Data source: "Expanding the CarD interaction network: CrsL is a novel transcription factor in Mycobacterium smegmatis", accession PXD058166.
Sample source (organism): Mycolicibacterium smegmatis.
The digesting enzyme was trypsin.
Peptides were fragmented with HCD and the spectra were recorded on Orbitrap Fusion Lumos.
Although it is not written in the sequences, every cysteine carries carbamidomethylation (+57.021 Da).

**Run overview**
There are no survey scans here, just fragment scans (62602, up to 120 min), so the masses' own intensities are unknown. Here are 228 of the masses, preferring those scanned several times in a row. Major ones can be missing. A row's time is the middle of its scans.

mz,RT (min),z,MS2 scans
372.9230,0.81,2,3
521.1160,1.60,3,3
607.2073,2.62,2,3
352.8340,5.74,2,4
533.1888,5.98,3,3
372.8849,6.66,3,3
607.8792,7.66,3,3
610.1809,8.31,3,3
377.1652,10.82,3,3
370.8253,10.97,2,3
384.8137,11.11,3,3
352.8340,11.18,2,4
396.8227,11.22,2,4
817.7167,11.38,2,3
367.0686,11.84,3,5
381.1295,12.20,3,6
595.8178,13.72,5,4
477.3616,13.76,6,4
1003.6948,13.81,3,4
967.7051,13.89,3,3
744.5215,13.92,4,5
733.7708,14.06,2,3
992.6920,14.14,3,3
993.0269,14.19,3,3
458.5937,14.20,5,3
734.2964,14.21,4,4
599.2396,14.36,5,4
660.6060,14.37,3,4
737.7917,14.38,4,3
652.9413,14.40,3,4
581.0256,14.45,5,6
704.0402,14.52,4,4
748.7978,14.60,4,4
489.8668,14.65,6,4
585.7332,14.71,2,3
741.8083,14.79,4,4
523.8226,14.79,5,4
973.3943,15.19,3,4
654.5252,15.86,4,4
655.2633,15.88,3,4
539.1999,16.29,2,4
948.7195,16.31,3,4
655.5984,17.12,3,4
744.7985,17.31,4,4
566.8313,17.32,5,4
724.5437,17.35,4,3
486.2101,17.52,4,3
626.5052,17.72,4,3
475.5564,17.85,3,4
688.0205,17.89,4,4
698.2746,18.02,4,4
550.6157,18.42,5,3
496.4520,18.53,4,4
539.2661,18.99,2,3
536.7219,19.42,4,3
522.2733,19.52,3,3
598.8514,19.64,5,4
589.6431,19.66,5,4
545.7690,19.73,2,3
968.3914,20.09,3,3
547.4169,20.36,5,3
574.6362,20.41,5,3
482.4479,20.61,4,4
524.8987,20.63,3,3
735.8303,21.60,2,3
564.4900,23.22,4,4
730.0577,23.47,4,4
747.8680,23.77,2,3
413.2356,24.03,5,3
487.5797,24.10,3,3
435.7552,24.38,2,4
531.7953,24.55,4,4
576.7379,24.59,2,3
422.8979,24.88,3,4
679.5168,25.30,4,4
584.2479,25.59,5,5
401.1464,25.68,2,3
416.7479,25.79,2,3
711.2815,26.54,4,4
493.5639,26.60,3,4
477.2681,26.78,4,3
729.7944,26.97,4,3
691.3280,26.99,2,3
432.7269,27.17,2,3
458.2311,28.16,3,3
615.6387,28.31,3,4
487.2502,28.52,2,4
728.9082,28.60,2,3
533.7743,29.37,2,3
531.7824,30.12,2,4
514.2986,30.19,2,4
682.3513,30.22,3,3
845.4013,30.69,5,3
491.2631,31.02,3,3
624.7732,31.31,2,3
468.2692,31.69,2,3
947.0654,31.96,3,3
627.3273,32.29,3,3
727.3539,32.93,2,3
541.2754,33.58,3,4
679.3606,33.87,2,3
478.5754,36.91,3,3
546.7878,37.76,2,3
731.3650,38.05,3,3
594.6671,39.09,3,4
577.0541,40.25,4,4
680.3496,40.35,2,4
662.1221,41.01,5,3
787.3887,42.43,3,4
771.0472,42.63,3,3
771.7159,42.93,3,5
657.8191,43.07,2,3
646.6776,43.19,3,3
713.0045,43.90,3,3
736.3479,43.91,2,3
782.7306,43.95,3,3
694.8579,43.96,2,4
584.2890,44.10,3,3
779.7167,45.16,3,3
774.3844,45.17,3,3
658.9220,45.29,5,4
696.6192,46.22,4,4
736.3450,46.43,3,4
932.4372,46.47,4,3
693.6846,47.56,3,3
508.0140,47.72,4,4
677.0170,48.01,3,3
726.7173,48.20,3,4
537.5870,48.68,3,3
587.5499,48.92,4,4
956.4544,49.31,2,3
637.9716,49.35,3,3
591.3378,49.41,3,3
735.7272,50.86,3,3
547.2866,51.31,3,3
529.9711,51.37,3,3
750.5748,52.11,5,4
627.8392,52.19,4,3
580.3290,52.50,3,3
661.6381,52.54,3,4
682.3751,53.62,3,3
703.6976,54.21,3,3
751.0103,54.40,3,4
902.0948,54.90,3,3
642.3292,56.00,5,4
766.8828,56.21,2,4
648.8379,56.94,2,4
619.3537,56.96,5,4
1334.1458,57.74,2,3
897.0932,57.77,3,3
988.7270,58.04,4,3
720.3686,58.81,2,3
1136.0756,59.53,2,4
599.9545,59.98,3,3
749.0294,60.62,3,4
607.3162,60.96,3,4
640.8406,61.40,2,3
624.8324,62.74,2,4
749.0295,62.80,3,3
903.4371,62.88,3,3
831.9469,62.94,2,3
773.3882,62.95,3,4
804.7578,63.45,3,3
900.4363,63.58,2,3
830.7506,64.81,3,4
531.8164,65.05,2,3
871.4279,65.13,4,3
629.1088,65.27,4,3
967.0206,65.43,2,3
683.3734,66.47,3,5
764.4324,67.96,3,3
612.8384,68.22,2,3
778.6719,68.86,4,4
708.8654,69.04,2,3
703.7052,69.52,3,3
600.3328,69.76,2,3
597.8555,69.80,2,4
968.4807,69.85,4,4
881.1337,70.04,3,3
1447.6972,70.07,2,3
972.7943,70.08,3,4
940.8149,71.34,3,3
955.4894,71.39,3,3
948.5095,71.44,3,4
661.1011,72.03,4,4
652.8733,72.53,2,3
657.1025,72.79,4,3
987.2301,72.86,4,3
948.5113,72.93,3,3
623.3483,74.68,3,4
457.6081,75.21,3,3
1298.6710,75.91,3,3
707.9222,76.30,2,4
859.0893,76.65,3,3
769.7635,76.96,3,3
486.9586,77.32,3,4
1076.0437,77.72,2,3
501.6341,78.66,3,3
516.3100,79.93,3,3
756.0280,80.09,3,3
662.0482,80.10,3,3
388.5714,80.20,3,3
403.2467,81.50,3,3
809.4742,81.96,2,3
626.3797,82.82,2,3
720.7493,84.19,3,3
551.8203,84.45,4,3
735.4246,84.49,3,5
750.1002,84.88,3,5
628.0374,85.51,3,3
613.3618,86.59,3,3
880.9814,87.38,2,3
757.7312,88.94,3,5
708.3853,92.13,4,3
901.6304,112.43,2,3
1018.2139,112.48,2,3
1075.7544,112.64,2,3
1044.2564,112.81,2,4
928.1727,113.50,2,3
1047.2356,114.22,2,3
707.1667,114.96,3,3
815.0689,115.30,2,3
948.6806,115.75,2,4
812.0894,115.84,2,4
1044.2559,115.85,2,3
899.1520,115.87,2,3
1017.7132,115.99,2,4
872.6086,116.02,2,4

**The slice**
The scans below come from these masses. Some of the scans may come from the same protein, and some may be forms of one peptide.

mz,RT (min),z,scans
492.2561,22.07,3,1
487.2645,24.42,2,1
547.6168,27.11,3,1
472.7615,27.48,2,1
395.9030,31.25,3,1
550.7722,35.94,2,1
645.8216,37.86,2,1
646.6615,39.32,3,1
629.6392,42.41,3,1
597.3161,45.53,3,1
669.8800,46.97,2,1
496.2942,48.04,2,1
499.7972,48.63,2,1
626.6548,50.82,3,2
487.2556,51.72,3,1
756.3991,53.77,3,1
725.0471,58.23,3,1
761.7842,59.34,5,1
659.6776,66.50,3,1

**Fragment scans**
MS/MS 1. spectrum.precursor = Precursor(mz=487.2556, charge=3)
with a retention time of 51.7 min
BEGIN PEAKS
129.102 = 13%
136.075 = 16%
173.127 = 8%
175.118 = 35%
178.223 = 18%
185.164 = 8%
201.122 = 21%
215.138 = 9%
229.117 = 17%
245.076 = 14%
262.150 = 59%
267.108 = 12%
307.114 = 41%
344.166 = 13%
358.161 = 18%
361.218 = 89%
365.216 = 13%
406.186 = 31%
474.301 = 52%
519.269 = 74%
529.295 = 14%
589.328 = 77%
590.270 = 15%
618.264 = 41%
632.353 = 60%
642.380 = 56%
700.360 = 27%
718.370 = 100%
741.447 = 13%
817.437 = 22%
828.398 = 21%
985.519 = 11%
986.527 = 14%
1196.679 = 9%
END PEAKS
Identified fragments: 175.118 = y1; 406.186 = y3; 519.269 = y4; 632.353 = y5; 267.108 = b2; 618.264 = b5; 358.161 = b6^2; 828.398 = b7; 590.270 = a5
Ranking:
* EHFGFPLIICAR - 99%
Protein: Xanthine/uracil permease (MSMEI_1255, I7G3I6)

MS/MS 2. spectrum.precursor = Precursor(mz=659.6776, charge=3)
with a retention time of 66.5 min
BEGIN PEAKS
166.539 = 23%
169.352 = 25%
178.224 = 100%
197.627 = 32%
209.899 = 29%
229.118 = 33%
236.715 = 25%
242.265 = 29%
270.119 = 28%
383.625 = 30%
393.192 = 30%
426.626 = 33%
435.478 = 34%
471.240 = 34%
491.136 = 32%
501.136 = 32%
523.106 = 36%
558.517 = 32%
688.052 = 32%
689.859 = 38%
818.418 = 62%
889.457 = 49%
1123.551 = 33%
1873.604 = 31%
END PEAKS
Identified fragments: 270.119 = y3; 818.418 = y9; 889.457 = y10; 1123.551 = y12; 689.859 = y15^2; 229.118 = b2; 471.240 = b4
Ranking:
* IDIEQALAYAAAHGLAVHGG - 90%
Protein: Pentapeptide repeat protein MfpA (mfpA, A0QSY0)

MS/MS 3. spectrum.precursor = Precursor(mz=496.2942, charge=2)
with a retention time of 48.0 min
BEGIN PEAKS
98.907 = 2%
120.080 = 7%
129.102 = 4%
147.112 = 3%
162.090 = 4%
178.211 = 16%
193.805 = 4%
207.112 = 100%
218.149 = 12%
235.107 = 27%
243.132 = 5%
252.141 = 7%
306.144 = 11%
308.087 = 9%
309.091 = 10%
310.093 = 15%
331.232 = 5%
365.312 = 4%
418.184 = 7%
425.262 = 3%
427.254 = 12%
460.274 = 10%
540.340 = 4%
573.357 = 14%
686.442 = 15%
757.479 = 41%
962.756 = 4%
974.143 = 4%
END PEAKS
Identified fragments: 147.112 = y1; 218.149 = y2; 331.232 = y3; 460.274 = y4; 573.357 = y5; 686.442 = y6; 757.479 = y7; 235.107 = b2; 306.144 = b3; 129.102 = y1-H2O; 207.112 = a2; 243.132 = int(IE); 427.254 = int(ALIE); 120.080 = immonium F
Ranking:
* SFALIEIAK - 99%
Protein: Xanthine/uracil permease (MSMEI_1255, I7G3I6)

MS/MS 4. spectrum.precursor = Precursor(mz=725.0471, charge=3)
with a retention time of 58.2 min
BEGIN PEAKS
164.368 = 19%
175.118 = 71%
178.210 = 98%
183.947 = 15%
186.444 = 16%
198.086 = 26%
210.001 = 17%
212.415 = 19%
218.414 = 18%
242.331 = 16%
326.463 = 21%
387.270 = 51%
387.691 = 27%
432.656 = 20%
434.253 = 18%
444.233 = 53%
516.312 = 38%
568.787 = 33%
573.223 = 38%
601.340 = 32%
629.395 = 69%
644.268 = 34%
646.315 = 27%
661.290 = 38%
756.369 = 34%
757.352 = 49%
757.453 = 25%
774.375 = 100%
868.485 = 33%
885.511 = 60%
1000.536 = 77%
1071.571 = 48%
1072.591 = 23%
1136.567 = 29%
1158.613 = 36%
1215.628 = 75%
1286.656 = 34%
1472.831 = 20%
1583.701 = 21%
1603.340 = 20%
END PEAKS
Identified fragments: 175.118 = y1; 387.270 = y3; 516.312 = y4; 629.395 = y5; 757.453 = y6; 885.511 = y7; 1000.536 = y8; 1071.571 = y9; 1158.613 = y10; 1215.628 = y11; 1286.656 = y12; 661.290 = b6; 774.375 = b7; 868.485 = y7-NH3; 434.253 = y7-H2O^2; 573.223 = b5-NH3; 644.268 = b6-NH3; 756.369 = b7-H2O; 757.352 = b7-NH3
Ranking:
* QAFQDALLAGSADQQLELVR - 99%
Protein: Xanthine/uracil permease (MSMEI_1255, I7G3I6)

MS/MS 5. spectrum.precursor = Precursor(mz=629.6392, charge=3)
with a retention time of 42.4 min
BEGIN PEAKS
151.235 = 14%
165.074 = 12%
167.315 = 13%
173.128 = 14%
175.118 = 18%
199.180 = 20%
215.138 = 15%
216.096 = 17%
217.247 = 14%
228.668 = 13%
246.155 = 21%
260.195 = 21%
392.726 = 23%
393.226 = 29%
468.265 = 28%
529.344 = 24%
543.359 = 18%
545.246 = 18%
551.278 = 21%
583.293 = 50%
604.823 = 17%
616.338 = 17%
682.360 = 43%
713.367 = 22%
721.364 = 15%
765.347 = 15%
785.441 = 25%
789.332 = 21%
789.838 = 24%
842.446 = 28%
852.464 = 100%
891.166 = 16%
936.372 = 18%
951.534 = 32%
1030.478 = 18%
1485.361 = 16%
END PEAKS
Identified fragments: 175.118 = y1; 468.265 = y4; 583.293 = y5; 682.360 = y6; 852.464 = y8; 951.534 = y9; 713.367 = y13^2; 936.372 = b8
Ranking:
* MGICQSCVVGLVDGHVR - 90%
Protein: 2Fe-2S iron-sulfur cluster binding domain protein (MSMEG_1885, A0QTL3)

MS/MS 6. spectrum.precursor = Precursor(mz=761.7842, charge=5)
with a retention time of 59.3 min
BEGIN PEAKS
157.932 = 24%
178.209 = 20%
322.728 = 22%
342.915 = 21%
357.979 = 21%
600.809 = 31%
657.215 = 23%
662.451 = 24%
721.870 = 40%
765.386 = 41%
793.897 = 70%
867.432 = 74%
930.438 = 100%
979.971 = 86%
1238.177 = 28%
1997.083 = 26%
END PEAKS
Identified fragments: 600.809 = y11^2; 721.870 = y13^2; 765.386 = y14^2; 793.897 = y15^2; 867.432 = y16^2; 930.438 = b17^2; 979.971 = b18^2
Ranking:
* DQITDIVHLHSAPTESDVLFGSELTALQGTHPGYR - 60%
* none of these - 40%
Protein: 2Fe-2S iron-sulfur cluster binding domain protein (MSMEG_1885, A0QTL3), if the peptide is right

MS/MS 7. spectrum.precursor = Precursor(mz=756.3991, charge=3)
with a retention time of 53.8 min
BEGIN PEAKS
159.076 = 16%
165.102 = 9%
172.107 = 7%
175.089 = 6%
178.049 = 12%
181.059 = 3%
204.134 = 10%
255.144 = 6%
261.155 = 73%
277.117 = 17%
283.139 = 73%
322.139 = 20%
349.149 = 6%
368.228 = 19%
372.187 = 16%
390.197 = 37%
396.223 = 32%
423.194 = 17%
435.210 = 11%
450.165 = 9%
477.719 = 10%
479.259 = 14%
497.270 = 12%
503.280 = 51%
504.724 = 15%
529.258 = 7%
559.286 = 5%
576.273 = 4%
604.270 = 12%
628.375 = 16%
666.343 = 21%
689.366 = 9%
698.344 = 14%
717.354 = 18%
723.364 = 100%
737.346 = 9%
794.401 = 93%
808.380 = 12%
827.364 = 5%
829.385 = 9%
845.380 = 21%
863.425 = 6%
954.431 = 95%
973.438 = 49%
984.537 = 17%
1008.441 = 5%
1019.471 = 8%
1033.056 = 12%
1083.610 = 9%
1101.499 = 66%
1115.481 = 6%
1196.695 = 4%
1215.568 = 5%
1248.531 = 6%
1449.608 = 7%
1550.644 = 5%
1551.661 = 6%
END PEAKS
Identified fragments: 628.375 = y6; 984.537 = y10; 1083.610 = y11; 1196.695 = y12; 1033.056 = y20^2; 175.089 = a2
Ranking:
* AMPEGFLSTHLVGGLEPGTVVR - 60%
* none of these - 40%
Protein: 2Fe-2S iron-sulfur cluster binding domain protein (MSMEG_1885, A0QTL3), if the peptide is right
Probable second peptide in the scan: SAYPGQITSNM[+15.9949]FCAGYLEGGK (3+, m/z 756.34): 159.076 = b2; 204.134 = y2; 261.155 = y3; 322.139 = b3; 390.197 = y4; 503.280 = y5; 604.270 = b6; 666.343 = y6; 717.354 = b7; 723.364 = y7; 794.401 = y8; 954.431 = y9; 1019.471 = b10; 1101.499 = y10; 1248.531 = y11; 1449.608 = y13

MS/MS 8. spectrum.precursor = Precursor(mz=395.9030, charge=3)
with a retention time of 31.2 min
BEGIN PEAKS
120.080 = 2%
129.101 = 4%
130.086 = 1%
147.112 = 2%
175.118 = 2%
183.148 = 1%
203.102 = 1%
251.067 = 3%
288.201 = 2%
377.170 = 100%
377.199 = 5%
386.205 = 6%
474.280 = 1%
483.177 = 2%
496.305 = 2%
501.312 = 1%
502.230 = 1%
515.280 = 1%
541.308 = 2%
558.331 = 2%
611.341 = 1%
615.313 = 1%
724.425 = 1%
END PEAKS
Identified fragments: 175.118 = y1; 288.201 = y2; 501.312 = y4; 558.331 = y5; 515.280 = b5; 541.308 = y5-NH3; 611.341 = b6-NH3
Ranking:
* IKASDIGNVLR - 90%
Protein: Xanthine/uracil permease (MSMEI_1255, I7G3I6)

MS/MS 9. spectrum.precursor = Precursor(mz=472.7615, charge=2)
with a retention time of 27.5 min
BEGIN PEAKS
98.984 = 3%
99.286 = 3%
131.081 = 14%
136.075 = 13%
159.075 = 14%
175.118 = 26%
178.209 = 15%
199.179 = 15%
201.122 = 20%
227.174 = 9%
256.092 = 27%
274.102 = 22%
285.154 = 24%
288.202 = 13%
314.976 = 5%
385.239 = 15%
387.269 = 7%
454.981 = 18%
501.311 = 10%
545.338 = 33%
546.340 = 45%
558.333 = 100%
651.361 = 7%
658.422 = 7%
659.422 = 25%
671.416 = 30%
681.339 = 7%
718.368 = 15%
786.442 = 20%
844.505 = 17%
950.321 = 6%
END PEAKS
Relative to scan 8, the neutral mass is about 241.18 Da lighter. Recurring here: that scan's y1, y2, y4 and y5. Moved by the same mass: scan 8's b5 to 274.102 (b3 here).
Identified fragments: 175.118 = y1; 288.202 = y2; 387.269 = y3; 501.311 = y4; 558.333 = y5; 671.416 = y6; 786.442 = y7; 159.075 = b2; 274.102 = b3; 256.092 = b3-H2O; 131.081 = a2; 285.154 = int(IGN)
Ranking:
* ASDIGNVLR - 99%
Protein: Xanthine/uracil permease (MSMEI_1255, I7G3I6)

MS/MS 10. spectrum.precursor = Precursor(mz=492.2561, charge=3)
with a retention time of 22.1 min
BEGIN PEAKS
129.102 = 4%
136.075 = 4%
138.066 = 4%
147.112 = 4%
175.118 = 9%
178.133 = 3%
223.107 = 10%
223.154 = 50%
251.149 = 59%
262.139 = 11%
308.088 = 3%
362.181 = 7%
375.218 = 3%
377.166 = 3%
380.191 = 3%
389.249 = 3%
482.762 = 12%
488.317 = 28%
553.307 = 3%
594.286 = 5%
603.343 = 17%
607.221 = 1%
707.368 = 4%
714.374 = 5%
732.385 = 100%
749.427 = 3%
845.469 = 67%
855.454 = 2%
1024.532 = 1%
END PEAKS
Identified fragments: 147.112 = y1; 553.307 = y5; 749.427 = y7; 375.218 = y7^2; 1024.532 = y10; 129.102 = y1-H2O; 223.107 = a2; 136.075 = immonium Y
Ranking:
* SYSLTSSPVTAHPK - 90%
Protein: 2Fe-2S iron-sulfur cluster binding domain protein (MSMEG_1885, A0QTL3)
Probable second peptide in the scan: HLEDVLTR (2+, m/z 491.77): 175.118 = y1; 251.149 = b2; 380.191 = b3; 389.249 = y3; 488.317 = y4; 594.286 = b5; 603.343 = y5; 707.368 = b6; 732.385 = y6; 845.469 = y7

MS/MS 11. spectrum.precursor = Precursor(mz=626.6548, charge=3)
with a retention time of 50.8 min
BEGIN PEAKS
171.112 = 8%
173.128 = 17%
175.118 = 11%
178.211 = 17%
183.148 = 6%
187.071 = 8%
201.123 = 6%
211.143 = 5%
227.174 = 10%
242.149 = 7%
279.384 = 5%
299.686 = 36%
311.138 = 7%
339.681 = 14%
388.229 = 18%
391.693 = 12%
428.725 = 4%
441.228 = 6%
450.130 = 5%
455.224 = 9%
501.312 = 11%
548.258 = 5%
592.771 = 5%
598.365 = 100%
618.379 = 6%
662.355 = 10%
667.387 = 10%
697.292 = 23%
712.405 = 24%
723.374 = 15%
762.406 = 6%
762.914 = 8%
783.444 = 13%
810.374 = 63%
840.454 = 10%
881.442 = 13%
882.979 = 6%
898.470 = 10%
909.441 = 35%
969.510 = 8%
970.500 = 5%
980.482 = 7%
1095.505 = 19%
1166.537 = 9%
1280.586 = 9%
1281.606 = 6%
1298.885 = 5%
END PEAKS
Identified fragments: 175.118 = y1; 388.229 = y4; 501.312 = y5; 598.365 = y6; 299.686 = y6^2; 712.405 = y7; 783.444 = y8; 898.470 = y9; 969.510 = y10; 697.292 = b5; 810.374 = b6; 909.441 = b7; 455.224 = b7^2; 980.482 = b8; 1095.505 = b9; 548.258 = b9^2; 1166.537 = b10; 1280.586 = b11; 881.442 = y9-NH3; 441.228 = y9-NH3^2; 171.112 = int(VA); 183.148 = int(PI-CO); 187.071 = int(AD); 211.143 = int(PI)
Ranking:
* YRFDDLVADANPIAAAR - 99%
Protein: Xanthine/uracil permease (MSMEI_1255, I7G3I6)

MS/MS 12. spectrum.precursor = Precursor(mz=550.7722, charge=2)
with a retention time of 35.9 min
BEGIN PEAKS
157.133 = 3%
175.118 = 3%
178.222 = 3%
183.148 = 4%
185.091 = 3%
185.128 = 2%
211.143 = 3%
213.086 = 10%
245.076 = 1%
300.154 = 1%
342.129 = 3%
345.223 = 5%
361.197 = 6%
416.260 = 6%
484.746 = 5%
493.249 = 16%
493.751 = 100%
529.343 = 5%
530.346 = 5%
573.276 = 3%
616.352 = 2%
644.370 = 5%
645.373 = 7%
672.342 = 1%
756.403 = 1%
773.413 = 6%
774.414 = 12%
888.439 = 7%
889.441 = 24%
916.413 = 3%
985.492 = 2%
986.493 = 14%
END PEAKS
Identified fragments: 175.118 = y1; 361.197 = y2; 573.276 = y4; 672.342 = y5; 916.413 = y7; 185.128 = b2; 300.154 = b3; 157.133 = a2
Ranking:
* IADEVPDWR - 90%
Protein: 2Fe-2S iron-sulfur cluster binding domain protein (MSMEG_1885, A0QTL3)
Probable second peptide in the scan: IPDEDLAGLR (2+, m/z 549.79): 211.143 = b2; 345.223 = y3; 416.260 = y4; 529.343 = y5; 644.370 = y6; 773.413 = y7; 888.439 = y8; 985.492 = y9

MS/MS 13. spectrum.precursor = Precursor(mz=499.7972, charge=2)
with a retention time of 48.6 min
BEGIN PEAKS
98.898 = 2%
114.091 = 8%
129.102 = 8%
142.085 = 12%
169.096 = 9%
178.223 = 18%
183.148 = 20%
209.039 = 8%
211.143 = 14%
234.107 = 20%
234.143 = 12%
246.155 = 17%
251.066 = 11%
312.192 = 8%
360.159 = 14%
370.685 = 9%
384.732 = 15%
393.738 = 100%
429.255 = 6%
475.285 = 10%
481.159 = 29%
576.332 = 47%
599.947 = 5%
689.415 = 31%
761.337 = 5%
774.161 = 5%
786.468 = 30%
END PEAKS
Identified fragments: 234.143 = y2; 475.285 = y4; 576.332 = y5; 689.415 = y6; 786.468 = y7; 393.738 = y7^2; 429.255 = y8^2; 142.085 = b1; 129.102 = y1-H2O; 384.732 = y7-H2O^2; 114.091 = a1; 169.096 = int(AP); 183.148 = int(PL-CO); 211.143 = int(PL); 312.192 = int(PLT)
Ranking:
* [+42.0106]-VAPLTLQSK - 99%
Protein: Xanthine/uracil permease (MSMEI_1255, I7G3I6)

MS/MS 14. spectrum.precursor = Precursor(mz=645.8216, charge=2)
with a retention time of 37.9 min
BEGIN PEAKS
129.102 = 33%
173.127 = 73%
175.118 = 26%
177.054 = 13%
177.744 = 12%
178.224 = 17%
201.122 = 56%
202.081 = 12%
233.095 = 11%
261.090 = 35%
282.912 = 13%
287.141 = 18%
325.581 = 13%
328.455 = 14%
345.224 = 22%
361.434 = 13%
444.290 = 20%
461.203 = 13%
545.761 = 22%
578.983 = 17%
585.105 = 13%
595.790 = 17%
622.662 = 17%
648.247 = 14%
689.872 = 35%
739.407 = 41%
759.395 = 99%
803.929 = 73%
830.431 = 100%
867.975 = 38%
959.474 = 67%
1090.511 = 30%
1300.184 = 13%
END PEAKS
Identified fragments: 175.118 = y1; 345.224 = y3; 444.290 = y4; 759.395 = y7; 830.431 = y8; 959.474 = y9; 1090.511 = y10; 545.761 = y10^2; 201.122 = b2; 461.203 = b4; 173.127 = a2; 233.095 = int(ME-CO); 261.090 = int(ME)
Ranking:
* SLMEAGEEVGIR - 99%
Protein: 2Fe-2S iron-sulfur cluster binding domain protein (MSMEG_1885, A0QTL3)

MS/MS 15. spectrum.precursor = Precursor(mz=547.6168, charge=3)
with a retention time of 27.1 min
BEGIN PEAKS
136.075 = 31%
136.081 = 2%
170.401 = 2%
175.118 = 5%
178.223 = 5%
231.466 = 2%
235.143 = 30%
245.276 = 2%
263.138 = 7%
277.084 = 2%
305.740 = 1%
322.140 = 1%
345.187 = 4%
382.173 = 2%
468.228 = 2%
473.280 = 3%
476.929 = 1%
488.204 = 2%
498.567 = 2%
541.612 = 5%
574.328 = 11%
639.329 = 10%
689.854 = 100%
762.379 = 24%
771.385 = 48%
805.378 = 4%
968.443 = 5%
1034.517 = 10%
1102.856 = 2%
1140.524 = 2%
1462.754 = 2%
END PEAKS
Identified fragments: 175.118 = y1; 473.280 = y4; 574.328 = y5; 1034.517 = y9; 639.329 = y11^2; 689.854 = y12^2; 771.385 = y13^2; 263.138 = b2; 762.379 = y13-H2O^2; 468.228 = b8-NH3^2; 235.143 = a2; 541.612 = parent-H2O^3; 345.187 = int(TSR); 136.075 = immonium Y
Ranking:
* VYTSRPFTDTNALR - 99%
Protein: Xanthine/uracil permease (MSMEI_1255, I7G3I6)

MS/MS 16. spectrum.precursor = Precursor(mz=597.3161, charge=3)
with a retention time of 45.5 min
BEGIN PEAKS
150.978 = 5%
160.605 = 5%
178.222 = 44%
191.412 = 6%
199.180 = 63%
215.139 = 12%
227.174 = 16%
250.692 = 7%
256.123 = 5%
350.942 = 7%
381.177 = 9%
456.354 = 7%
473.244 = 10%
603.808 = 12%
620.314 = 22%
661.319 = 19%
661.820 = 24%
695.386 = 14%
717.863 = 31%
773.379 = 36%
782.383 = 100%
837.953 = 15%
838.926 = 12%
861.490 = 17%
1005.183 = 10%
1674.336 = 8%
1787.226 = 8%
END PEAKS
Identified fragments: 473.244 = y4; 620.314 = y5; 861.490 = y7; 603.808 = y10^2; 661.319 = y11^2; 717.863 = y12^2; 782.383 = y13^2; 838.926 = y14^2; 227.174 = b2; 773.379 = y13-H2O^2; 199.180 = a2; 661.820 = y11^2+i
Ranking:
* LIEIDDTEKIFSNPR - 99%
Protein: Phosphate import ATP-binding protein PstB (pstB, A0R4C0)

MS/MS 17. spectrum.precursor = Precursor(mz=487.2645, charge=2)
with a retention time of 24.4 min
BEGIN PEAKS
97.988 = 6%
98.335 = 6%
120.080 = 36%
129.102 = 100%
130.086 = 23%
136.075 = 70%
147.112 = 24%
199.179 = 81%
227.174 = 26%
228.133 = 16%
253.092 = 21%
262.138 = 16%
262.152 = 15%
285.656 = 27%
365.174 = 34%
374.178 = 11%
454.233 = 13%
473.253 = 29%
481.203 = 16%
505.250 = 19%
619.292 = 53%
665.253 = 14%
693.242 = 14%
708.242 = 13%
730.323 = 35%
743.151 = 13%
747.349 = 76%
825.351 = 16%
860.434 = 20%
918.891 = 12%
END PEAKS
Identified fragments: 262.152 = y2; 505.250 = y4; 619.292 = y5; 747.349 = y6; 374.178 = y6^2; 860.434 = y7; 227.174 = b2; 730.323 = y6-NH3; 365.174 = y6-H2O^2; 199.179 = a2
Ranking:
* ILQNGWSR - 99%
Protein: Xanthine/uracil permease (MSMEI_1255, I7G3I6)

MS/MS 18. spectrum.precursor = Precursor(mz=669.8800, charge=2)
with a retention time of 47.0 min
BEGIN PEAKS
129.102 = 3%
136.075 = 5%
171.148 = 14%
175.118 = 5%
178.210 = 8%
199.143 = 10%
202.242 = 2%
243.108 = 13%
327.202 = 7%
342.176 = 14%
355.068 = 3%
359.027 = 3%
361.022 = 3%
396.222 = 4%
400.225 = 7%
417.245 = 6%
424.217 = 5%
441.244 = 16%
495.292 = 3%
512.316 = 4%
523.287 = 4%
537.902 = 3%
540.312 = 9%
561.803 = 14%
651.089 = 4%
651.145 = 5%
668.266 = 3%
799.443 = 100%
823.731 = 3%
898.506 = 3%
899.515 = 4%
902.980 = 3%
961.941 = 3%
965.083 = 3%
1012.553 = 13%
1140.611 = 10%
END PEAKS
Identified fragments: 175.118 = y1; 417.245 = y3; 799.443 = y6; 400.225 = y6^2; 898.506 = y7; 1012.553 = y8; 1140.611 = y9; 199.143 = b2; 327.202 = b3; 441.244 = b4; 540.312 = b5; 561.803 = y9-H2O^2; 424.217 = b4-NH3; 523.287 = b5-NH3; 171.148 = a2; 512.316 = a5; 243.108 = int(QN); 342.176 = int(VQN); 899.515 = y7+i
Ranking:
* VVQNVPWVLER - 99%
Protein: Xanthine/uracil permease (MSMEI_1255, I7G3I6)

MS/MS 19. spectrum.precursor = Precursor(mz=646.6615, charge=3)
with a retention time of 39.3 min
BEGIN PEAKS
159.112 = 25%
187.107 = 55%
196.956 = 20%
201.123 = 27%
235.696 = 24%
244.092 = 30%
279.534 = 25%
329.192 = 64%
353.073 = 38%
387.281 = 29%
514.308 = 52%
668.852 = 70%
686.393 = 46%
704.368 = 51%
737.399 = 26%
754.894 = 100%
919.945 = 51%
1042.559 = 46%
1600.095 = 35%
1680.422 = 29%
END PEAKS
Identified fragments: 329.192 = y3; 514.308 = y5; 686.393 = y7; 1042.559 = y10; 668.852 = y12^2; 704.368 = y13^2; 754.894 = y14^2; 919.945 = y17^2; 187.107 = b2; 159.112 = a2; 244.092 = int(DQ)
Ranking:
* VSDQTAFFNLEATGKPGR - 99%
Protein: Phosphate import ATP-binding protein PstB (pstB, A0R4C0)

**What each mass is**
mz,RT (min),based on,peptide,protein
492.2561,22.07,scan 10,SYSLTSSPVTAHPK,2Fe-2S iron-sulfur cluster binding domain protein (A0QTL3)
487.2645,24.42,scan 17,ILQNGWSR,Xanthine/uracil permease (I7G3I6)
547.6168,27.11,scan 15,VYTSRPFTDTNALR,Xanthine/uracil permease (I7G3I6)
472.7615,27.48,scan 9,ASDIGNVLR,Xanthine/uracil permease (I7G3I6)
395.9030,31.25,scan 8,IKASDIGNVLR,Xanthine/uracil permease (I7G3I6)
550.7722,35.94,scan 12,IADEVPDWR,2Fe-2S iron-sulfur cluster binding domain protein (A0QTL3)
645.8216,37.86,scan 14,SLMEAGEEVGIR,2Fe-2S iron-sulfur cluster binding domain protein (A0QTL3)
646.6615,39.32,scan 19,VSDQTAFFNLEATGKPGR,pstB
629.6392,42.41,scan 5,MGICQSCVVGLVDGHVR,2Fe-2S iron-sulfur cluster binding domain protein (A0QTL3)
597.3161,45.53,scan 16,LIEIDDTEKIFSNPR,pstB
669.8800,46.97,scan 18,VVQNVPWVLER,Xanthine/uracil permease (I7G3I6)
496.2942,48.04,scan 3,SFALIEIAK,Xanthine/uracil permease (I7G3I6)
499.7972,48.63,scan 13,[+42.0106]-VAPLTLQSK,Xanthine/uracil permease (I7G3I6)
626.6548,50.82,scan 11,YRFDDLVADANPIAAAR,Xanthine/uracil permease (I7G3I6)
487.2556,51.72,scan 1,EHFGFPLIICAR,Xanthine/uracil permease (I7G3I6)
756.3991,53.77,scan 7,AMPEGFLSTHLVGGLEPGTVVR (uncertain),"2Fe-2S iron-sulfur cluster binding domain protein (A0QTL3), if the peptide is right"
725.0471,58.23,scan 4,QAFQDALLAGSADQQLELVR,Xanthine/uracil permease (I7G3I6)
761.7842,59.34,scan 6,DQITDIVHLHSAPTESDVLFGSELTALQGTHPGYR (uncertain),"2Fe-2S iron-sulfur cluster binding domain protein (A0QTL3), if the peptide is right"
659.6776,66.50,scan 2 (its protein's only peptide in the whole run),IDIEQALAYAAAHGLAVHGG,mfpA (rests on one peptide)

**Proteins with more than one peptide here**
- Scans 1, 3, 4, 8, 9, 11, 13, 15, 17 and 18: 10 peptides of Xanthine/uracil permease (MSMEI_1255, I7G3I6). These scans cover residues 2-10, 285-295, 476-520, 562-573, 581-588, 598-606 and 610-626 of its 634 residues.
- Scans 5, 10, 12 and 14: 4 peptides of 2Fe-2S iron-sulfur cluster binding domain protein (MSMEG_1885, A0QTL3). These scans cover residues 110-123, 248-256, 320-331 and 338-354 of its 383 residues. Scans 6 and 7 may belong here too.
- Scans 16 and 19: 2 peptides of Phosphate import ATP-binding protein PstB (pstB, A0R4C0). These scans cover residues 213-245 of its 258 residues.